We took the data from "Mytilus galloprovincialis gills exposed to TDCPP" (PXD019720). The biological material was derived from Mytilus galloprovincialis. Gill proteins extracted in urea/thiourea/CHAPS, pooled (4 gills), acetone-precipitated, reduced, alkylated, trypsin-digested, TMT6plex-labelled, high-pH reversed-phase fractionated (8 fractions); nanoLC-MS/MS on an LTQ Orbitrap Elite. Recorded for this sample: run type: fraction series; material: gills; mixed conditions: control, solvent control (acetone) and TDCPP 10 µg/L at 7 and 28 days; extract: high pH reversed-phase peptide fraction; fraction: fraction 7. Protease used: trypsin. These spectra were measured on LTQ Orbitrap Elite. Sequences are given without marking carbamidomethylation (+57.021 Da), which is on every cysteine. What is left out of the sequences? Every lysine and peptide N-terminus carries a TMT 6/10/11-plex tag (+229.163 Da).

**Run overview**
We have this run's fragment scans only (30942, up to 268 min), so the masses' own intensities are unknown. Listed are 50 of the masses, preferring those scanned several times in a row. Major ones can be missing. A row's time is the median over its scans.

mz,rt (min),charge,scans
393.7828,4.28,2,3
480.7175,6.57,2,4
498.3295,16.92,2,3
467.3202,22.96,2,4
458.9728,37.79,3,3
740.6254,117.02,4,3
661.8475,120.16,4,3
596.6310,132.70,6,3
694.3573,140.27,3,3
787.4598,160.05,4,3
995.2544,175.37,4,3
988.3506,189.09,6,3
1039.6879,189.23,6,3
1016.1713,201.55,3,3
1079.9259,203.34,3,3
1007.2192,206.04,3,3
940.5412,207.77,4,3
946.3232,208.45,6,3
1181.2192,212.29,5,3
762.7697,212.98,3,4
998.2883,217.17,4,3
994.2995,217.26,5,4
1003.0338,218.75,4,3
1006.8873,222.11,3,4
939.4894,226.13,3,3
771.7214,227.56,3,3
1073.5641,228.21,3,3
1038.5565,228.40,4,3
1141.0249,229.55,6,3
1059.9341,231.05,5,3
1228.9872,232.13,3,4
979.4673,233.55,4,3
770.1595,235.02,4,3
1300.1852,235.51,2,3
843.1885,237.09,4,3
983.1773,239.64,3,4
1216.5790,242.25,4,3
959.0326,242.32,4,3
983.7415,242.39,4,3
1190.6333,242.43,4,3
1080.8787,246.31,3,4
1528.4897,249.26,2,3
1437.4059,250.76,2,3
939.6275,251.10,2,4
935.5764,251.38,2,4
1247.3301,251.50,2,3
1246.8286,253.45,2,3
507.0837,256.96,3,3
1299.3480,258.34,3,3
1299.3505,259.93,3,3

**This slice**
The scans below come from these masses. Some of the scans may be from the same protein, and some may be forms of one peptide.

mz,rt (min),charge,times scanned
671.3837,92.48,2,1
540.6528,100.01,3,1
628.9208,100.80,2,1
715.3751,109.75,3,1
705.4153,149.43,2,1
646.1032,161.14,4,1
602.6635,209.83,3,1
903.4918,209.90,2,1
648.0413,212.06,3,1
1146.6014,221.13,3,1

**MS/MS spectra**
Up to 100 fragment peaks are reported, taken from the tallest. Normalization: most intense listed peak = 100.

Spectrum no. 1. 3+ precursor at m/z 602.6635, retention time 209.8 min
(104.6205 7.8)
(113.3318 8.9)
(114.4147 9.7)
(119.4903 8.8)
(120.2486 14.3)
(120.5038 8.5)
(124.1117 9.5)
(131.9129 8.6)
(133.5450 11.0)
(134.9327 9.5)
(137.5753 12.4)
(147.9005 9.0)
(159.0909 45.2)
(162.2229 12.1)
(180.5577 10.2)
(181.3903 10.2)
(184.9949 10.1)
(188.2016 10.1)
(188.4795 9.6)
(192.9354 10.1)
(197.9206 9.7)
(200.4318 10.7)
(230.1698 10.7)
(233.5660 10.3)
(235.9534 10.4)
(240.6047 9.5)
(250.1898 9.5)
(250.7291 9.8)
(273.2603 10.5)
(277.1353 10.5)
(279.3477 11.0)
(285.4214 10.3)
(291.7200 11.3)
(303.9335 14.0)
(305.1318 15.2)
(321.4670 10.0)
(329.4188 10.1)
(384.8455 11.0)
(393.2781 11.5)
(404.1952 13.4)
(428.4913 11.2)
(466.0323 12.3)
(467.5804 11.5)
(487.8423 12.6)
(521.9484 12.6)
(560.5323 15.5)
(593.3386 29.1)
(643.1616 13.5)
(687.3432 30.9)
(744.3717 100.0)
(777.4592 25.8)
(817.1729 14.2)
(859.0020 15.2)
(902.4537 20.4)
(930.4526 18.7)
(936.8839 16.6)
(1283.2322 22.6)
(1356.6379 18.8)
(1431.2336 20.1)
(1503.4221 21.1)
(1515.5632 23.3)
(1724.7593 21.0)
Best hit: LDNDGWVALAVFTR - 90%
Peak annotations: 159.0909 (W immonium), 230.1698 (cleaved tag), 593.3386 (y5), 687.3432 (b4), 744.3717 (b5), 777.4592 (y7), 902.4537 (a6), 930.4526 (b6)

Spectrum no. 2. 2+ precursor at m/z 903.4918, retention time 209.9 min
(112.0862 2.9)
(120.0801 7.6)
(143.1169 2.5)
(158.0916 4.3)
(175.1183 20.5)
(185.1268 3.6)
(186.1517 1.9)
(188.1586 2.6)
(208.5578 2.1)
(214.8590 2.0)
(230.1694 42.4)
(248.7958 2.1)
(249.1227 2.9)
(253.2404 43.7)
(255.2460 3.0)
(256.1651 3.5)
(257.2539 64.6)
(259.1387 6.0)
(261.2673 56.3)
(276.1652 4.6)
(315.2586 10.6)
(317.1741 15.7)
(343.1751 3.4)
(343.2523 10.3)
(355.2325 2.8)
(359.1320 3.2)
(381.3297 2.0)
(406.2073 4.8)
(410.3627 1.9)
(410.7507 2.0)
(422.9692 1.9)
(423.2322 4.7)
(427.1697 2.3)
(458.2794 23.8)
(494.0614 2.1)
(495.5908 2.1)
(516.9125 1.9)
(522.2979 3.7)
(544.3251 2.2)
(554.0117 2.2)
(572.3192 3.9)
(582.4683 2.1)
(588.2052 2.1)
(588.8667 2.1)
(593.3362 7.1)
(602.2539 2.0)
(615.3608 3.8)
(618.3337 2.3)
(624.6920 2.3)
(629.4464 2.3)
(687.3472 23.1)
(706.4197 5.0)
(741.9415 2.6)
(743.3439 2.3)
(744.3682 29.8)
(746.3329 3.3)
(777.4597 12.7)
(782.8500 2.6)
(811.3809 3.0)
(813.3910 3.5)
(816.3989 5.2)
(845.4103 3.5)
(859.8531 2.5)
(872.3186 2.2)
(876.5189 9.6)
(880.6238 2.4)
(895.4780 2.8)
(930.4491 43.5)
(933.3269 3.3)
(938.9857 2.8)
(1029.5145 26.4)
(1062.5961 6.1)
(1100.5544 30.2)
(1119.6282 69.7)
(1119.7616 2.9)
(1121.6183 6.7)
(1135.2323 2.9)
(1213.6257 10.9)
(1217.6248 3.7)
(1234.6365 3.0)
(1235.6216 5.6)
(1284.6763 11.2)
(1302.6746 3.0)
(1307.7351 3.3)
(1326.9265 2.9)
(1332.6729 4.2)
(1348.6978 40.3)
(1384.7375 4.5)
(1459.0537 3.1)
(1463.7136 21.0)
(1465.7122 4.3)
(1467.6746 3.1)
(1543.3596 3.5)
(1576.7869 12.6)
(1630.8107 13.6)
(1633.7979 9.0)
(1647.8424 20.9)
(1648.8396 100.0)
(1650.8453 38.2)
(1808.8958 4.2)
The same neutral mass as scan 1, at another charge and at about the same time. Recurring here: that scan's b4, b5, b6, y5 and y7.
Best hit: LDNDGWVALAVFTR - 99%
Peak annotations: 112.0862 (R-NH3 immonium), 120.0801 (F immonium), 158.0916 (y1-NH3), 175.1183 (y1), 185.1268 (int(AL)), 230.1694 (cleaved tag), 249.1227 (int(FT)), 256.1651 (int(ALA)), 259.1387 (y2-NH3), 276.1652 (y2), 315.2586 (a1), 343.1751 (int(GWV)), 343.2523 (b1), 355.2325 (int(VALA)), 359.1320 (int(DGW)), 406.2073 (y3-NH3), 423.2322 (y3), 458.2794 (b2), 522.2979 (y4), 544.3251 (a3), 572.3192 (b3), 593.3362 (y5), 687.3472 (b4), 706.4197 (y6), 744.3682 (b5), 777.4597 (y7), 876.5189 (y8), 930.4491 (b6), 1029.5145 (b7), 1062.5961 (y9), 1100.5544 (b8), 1119.6282 (y10), 1213.6257 (b9), 1217.6248 (y11-NH3), 1234.6365 (y11), 1284.6763 (b10), 1348.6978 (y12), 1463.7136 (y13)

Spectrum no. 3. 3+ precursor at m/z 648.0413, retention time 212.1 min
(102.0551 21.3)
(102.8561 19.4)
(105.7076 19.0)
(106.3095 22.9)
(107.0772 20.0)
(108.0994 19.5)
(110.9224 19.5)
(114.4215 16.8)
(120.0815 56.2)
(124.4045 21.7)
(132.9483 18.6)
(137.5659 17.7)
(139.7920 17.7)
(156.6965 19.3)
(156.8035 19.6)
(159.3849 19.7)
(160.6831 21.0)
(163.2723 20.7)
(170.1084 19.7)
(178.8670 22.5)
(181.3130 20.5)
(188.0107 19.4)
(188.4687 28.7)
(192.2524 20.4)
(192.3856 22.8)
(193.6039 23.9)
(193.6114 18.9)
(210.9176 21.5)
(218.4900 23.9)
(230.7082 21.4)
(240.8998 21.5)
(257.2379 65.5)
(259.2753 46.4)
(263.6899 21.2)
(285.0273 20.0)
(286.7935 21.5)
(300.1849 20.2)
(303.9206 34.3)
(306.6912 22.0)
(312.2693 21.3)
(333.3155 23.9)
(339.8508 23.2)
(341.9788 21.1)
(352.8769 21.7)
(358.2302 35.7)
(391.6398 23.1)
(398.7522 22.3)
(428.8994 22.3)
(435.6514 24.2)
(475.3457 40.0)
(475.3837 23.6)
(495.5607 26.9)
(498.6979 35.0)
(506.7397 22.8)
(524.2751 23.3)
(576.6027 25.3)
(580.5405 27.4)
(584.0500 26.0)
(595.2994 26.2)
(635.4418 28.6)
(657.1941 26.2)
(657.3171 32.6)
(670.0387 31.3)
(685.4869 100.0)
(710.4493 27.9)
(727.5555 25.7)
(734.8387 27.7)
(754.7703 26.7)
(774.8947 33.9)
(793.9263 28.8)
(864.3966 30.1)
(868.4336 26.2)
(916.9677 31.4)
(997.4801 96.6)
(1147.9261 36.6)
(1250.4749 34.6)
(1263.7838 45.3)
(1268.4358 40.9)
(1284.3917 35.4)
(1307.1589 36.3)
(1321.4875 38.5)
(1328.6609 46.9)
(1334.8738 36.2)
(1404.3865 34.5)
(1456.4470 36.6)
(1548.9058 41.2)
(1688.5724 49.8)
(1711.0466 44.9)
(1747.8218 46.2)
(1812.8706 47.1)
Best hit: QFSFEEFIPIVK - 90%
Peak annotations: 102.0551 (E immonium), 120.0815 (F immonium), 358.2302 (b1), 475.3457 (y2), 685.4869 (y4), 868.4336 (b5), 997.4801 (b6)

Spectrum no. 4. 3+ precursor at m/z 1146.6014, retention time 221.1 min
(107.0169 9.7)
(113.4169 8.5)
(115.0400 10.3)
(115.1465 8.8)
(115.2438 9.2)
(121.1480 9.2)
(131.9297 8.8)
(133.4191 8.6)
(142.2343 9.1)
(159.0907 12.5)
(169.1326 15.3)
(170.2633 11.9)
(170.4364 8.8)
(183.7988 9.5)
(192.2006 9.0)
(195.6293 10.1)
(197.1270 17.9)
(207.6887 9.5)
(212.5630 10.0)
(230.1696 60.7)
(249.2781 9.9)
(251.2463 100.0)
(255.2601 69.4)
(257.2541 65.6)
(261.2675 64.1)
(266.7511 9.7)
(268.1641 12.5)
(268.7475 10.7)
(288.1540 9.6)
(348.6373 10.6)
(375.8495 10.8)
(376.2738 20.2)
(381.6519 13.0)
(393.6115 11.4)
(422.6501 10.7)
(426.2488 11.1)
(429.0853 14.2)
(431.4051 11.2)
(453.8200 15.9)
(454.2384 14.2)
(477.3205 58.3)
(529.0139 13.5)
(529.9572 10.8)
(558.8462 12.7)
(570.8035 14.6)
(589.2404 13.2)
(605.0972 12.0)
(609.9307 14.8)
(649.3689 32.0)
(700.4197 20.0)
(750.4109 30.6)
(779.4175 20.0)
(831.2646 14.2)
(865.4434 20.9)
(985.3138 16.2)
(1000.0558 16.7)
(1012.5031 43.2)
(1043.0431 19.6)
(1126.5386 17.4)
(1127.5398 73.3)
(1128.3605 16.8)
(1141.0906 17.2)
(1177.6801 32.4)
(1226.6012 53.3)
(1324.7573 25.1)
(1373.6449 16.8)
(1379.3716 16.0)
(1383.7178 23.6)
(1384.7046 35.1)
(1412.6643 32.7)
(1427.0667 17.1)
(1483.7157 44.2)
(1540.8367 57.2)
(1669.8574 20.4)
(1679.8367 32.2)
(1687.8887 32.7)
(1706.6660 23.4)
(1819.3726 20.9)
Best hit: EAIKNYFTDFAPVAWVDFDTGDTK - 99%
Peak annotations: 159.0907 (W immonium), 230.1696 (cleaved tag), 268.1641 (int(APV)), 376.2738 (y1), 454.2384 (int(PVAW)), 477.3205 (y2), 649.3689 (y4), 750.4109 (y5), 865.4434 (y6), 1012.5031 (y7), 1127.5398 (y8), 1177.6801 (b6), 1226.6012 (y9), 1324.7573 (b7), 1412.6643 (y10), 1483.7157 (y11), 1540.8367 (b9), 1669.8574 (b10-H2O), 1679.8367 (y13), 1687.8887 (b10)

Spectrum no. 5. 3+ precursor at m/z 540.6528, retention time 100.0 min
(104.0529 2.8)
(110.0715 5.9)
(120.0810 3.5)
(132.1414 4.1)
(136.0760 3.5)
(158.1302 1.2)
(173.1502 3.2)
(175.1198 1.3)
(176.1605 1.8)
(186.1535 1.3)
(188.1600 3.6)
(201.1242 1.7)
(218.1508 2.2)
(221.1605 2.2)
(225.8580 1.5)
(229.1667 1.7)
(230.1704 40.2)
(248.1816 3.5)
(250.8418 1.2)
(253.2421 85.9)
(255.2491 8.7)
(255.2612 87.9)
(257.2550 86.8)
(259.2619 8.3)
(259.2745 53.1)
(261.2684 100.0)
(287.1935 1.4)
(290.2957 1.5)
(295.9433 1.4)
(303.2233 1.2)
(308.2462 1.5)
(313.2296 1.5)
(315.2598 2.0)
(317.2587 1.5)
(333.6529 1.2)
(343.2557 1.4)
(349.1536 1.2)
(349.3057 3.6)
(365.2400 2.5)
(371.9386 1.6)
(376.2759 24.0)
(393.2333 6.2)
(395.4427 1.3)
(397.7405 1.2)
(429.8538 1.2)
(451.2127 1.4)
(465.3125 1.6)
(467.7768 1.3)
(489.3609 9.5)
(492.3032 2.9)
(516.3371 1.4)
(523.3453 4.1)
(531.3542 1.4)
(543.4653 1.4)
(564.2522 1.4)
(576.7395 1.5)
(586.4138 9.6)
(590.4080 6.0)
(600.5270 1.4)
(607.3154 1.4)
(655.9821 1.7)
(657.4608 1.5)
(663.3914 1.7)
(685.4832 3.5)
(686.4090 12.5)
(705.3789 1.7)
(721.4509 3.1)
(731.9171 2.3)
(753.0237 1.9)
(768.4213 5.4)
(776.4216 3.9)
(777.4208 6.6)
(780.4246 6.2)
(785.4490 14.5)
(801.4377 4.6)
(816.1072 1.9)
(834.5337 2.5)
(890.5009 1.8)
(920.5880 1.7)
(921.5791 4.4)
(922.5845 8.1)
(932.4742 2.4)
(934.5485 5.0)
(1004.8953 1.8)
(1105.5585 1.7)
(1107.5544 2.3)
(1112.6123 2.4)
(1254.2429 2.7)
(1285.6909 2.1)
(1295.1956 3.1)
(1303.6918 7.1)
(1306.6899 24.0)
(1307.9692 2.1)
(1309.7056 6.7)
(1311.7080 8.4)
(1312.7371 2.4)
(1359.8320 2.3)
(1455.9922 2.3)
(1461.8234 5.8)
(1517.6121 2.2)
Best hit: TKMDYFK - 90%
Peak annotations: 104.0529 (M immonium), 120.0810 (F immonium), 136.0760 (Y immonium), 230.1704 (cleaved tag), 303.2233 (a1), 376.2759 (y1), 467.7768 (b4^2), 523.3453 (y2), 686.4090 (y3), 801.4377 (y4), 932.4742 (y5), 934.5485 (b4)

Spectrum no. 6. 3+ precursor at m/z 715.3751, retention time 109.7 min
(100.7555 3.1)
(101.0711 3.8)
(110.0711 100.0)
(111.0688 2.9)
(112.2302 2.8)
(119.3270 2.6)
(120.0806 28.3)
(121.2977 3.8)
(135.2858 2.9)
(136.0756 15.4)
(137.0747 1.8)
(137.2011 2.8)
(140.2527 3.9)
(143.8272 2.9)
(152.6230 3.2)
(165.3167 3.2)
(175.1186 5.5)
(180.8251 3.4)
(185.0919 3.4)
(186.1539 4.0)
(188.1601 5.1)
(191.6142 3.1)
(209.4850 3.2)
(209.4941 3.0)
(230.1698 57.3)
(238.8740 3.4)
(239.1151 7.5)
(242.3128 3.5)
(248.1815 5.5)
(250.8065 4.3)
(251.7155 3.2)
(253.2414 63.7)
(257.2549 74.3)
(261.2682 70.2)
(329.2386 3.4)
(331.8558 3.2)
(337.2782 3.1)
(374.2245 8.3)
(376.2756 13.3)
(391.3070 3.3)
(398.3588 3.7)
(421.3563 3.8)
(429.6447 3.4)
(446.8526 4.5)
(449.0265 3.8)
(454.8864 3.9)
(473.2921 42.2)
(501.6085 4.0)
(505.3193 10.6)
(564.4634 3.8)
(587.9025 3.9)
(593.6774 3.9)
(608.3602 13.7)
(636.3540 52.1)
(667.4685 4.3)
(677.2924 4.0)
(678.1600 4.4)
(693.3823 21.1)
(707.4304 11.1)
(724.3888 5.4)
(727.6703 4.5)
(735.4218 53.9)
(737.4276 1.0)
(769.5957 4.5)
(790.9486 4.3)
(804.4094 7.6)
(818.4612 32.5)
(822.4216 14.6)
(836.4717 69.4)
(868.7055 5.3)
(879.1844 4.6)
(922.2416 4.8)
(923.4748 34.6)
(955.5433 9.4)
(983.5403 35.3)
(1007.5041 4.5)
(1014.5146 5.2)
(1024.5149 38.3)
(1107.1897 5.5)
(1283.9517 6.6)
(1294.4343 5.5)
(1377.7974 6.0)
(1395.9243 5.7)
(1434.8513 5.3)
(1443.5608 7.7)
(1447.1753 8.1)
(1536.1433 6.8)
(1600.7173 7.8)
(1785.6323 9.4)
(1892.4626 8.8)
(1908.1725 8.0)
Best hit: GSVYVTFHTTEGMEK - 99%
Peak annotations: 110.0711 (H immonium), 120.0806 (F immonium), 136.0756 (Y immonium), 230.1698 (cleaved tag), 239.1151 (int(HT)), 374.2245 (b2), 376.2756 (y1), 473.2921 (b3), 505.3193 (y2), 608.3602 (a4), 636.3540 (b4), 693.3823 (y4), 707.4304 (a5), 735.4218 (b5), 804.4094 (y5-H2O), 818.4612 (b6-H2O), 822.4216 (y5), 836.4717 (b6), 923.4748 (y6), 955.5433 (a7), 983.5403 (b7), 1007.5041 (y7-NH3), 1024.5149 (y7)

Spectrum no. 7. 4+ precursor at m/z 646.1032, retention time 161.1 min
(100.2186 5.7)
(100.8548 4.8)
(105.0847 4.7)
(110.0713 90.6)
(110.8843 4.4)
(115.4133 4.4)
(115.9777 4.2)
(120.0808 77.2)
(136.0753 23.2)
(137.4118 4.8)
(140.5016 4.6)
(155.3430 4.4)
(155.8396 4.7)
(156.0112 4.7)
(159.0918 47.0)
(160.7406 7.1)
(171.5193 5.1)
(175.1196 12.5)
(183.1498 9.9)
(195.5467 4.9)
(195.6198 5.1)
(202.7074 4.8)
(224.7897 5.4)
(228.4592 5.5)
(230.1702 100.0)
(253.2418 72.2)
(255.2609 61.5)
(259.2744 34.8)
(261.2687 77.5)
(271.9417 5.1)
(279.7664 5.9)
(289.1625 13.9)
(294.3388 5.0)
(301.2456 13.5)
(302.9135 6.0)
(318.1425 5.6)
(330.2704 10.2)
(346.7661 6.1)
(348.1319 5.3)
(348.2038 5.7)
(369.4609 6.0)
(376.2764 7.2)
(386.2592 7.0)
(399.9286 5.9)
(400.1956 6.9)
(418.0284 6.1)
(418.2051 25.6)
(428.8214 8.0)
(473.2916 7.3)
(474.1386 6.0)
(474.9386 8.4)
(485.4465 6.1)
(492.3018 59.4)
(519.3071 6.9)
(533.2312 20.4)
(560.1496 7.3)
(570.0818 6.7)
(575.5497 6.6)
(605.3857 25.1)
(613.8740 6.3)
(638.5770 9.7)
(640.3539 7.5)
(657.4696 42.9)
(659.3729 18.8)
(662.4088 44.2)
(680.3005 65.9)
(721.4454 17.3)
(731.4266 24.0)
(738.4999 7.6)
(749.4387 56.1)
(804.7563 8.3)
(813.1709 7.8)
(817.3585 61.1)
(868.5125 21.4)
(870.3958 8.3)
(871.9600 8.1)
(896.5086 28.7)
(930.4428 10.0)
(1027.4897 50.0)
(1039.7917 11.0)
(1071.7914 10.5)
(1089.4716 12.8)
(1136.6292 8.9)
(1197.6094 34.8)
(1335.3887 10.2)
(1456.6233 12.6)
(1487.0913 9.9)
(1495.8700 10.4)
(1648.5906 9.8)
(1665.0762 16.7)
Best hit: VYIGSFWDKPLHFDENR - 90%
Peak annotations: 110.0713 (H immonium), 120.0808 (F immonium), 136.0753 (Y immonium), 159.0918 (W immonium), 175.1196 (y1), 230.1702 (cleaved tag), 289.1625 (y2), 301.2456 (a1), 348.2038 (int(PLH)), 400.1956 (y3-H2O), 418.2051 (y3), 473.2916 (int(DK)), 492.3018 (b2), 533.2312 (y4), 605.3857 (b3), 659.3729 (int(WDK)), 662.4088 (b4), 680.3005 (y5), 721.4454 (a5), 731.4266 (b5-H2O), 749.4387 (b5), 817.3585 (y6), 868.5125 (a6), 896.5086 (b6), 930.4428 (y7), 1027.4897 (y8), 1197.6094 (b8)

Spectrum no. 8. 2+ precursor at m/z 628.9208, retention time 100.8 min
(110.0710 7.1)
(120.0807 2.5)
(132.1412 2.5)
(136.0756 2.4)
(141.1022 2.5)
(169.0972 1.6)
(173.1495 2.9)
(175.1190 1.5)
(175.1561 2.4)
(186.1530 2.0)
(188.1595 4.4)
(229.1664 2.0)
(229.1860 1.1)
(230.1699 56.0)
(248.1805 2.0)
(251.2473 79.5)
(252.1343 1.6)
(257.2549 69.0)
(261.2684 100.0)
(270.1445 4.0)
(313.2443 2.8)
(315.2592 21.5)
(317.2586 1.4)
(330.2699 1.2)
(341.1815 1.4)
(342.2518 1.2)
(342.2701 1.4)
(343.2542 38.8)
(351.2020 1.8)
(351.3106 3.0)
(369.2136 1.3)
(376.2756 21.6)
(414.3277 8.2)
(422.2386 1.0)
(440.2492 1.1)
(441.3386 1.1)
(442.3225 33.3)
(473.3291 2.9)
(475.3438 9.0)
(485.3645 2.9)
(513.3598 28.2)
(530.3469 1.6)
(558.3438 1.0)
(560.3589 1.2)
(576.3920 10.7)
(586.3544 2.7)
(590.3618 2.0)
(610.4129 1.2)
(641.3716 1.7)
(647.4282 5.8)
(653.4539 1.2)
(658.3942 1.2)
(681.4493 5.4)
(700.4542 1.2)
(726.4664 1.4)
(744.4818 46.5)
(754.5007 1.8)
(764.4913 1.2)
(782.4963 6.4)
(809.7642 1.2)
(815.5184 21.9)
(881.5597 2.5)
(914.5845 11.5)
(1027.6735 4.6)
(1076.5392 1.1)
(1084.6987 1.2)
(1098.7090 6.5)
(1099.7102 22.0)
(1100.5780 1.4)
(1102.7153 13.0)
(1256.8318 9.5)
Best hit: LVAPATVK - 99%
Peak annotations: 230.1699 (cleaved tag), 252.1343 (int(PAT-H2O)), 270.1445 (int(PAT)), 315.2592 (a1), 341.1815 (int(APAT)), 343.2542 (b1), 369.2136 (int(PATV)), 376.2756 (y1), 414.3277 (a2), 442.3225 (b2), 475.3438 (y2), 485.3645 (a3), 513.3598 (b3), 576.3920 (y3), 610.4129 (b4), 647.4282 (y4), 653.4539 (a5), 681.4493 (b5), 726.4664 (y5-H2O), 744.4818 (y5), 754.5007 (a6), 764.4913 (b6-H2O), 782.4963 (b6), 815.5184 (y6), 881.5597 (b7), 914.5845 (y7), 1256.8318 (precursor)

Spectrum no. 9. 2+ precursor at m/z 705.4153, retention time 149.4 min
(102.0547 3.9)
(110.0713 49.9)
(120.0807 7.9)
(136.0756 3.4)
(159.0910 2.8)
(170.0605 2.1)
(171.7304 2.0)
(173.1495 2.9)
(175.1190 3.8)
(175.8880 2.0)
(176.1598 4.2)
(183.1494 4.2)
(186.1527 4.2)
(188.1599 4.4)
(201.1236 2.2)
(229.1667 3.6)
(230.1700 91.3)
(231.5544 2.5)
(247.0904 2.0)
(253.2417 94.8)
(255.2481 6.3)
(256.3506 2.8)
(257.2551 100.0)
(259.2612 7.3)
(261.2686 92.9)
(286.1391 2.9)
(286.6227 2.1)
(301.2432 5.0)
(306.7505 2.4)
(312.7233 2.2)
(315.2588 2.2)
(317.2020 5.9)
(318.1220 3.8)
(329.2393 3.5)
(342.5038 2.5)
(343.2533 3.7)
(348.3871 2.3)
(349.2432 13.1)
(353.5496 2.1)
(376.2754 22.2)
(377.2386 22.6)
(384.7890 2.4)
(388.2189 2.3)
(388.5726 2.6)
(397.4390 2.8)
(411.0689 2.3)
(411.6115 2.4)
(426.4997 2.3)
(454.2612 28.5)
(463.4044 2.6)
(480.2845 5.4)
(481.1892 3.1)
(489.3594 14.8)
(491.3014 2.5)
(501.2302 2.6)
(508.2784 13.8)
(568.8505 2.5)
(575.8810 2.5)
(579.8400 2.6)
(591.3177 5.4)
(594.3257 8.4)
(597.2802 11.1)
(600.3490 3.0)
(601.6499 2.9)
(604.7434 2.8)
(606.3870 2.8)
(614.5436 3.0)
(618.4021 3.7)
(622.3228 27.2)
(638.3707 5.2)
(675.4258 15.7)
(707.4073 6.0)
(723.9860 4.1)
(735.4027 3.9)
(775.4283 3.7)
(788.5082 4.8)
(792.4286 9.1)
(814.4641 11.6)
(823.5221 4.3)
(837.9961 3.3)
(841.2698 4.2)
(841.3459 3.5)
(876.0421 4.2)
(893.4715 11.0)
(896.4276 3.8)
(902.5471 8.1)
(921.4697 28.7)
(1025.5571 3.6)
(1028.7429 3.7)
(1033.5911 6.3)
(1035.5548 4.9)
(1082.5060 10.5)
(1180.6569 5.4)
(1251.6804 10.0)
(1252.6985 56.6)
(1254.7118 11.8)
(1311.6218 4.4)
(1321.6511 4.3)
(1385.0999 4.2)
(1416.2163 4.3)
Best hit: FMNLGEIK - 99%
Peak annotations: 102.0547 (E immonium), 120.0807 (F immonium), 230.1700 (cleaved tag), 349.2432 (a1), 376.2754 (y1), 377.2386 (b1), 480.2845 (a2), 489.3594 (y2), 508.2784 (b2), 594.3257 (a3), 618.4021 (y3), 622.3228 (b3), 675.4258 (y4), 707.4073 (a4), 735.4027 (b4), 788.5082 (y5), 792.4286 (b5), 893.4715 (a6), 902.5471 (y6), 921.4697 (b6), 1033.5911 (y7)

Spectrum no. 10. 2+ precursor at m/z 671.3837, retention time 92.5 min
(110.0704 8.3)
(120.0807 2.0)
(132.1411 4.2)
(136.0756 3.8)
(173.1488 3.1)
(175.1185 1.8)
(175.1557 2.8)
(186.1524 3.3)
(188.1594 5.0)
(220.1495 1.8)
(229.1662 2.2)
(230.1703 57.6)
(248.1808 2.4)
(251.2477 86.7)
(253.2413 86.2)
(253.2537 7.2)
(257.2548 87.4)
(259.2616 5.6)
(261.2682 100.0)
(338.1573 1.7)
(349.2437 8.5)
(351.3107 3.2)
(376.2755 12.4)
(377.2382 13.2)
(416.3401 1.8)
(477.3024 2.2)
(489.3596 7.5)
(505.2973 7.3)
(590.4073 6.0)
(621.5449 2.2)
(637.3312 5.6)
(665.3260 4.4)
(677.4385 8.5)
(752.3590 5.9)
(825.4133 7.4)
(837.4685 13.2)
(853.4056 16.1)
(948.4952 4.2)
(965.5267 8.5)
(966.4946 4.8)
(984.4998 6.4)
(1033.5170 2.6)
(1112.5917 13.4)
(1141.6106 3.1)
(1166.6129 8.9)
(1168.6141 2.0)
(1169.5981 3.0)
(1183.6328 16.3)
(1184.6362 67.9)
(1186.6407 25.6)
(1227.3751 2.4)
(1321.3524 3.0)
Best hit: FQCSTLK - 99%
Peak annotations: 120.0807 (F immonium), 230.1703 (cleaved tag), 349.2437 (a1), 376.2755 (y1), 377.2382 (b1), 477.3024 (a2), 489.3596 (y2), 505.2973 (b2), 590.4073 (y3), 637.3312 (a3), 665.3260 (b3), 677.4385 (y4), 752.3590 (b4), 825.4133 (a5), 837.4685 (y5), 853.4056 (b5), 965.5267 (y6), 966.4946 (b6)

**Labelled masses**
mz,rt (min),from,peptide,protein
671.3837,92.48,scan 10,FQCSTLK,EH domain-containing protein 1 (A0A8B6D865)
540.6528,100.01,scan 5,TKMDYFK,Lupus La protein (A0A8B6G660)
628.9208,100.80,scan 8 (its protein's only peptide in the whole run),LVAPATVK,Mitochondria-eating protein C-terminal domain-containing protein (A0A8B6D420) (rests on one peptide)
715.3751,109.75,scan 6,GSVYVTFHTTEGMEK,Lupus La protein (A0A8B6G660)
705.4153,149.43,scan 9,FMNLGEIK,Lupus La protein (A0A8B6G660)
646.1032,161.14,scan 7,VYIGSFWDKPLHFDENR,a variant or close relative of EH domain-containing protein 1 (A0A8B6D865)
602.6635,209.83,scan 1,LDNDGWVALAVFTR,Lupus La protein (A0A8B6G660)
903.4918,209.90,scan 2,LDNDGWVALAVFTR,Lupus La protein (A0A8B6G660)
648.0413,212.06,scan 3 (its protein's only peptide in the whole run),QFSFEEFIPIVK,Sulfhydryl light chain (A0A8B6ERW5) (rests on one peptide)
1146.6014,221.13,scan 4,EAIKNYFTDFAPVAWVDFDTGDTK,Lupus La protein (A0A8B6G660)

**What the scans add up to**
- Scans 1, 2, 4, 5, 6 and 9: 5 peptides of Lupus La protein (MGAL_10B084019, A0A8B6G660). These scans cover residues 82-95, 195-217, 227-233 and 288-311 of its 416 residues.
- Scans 7 and 10: 2 peptides of EH domain-containing protein 1 (MGAL_10B084534, A0A8B6D865) or of its close relatives.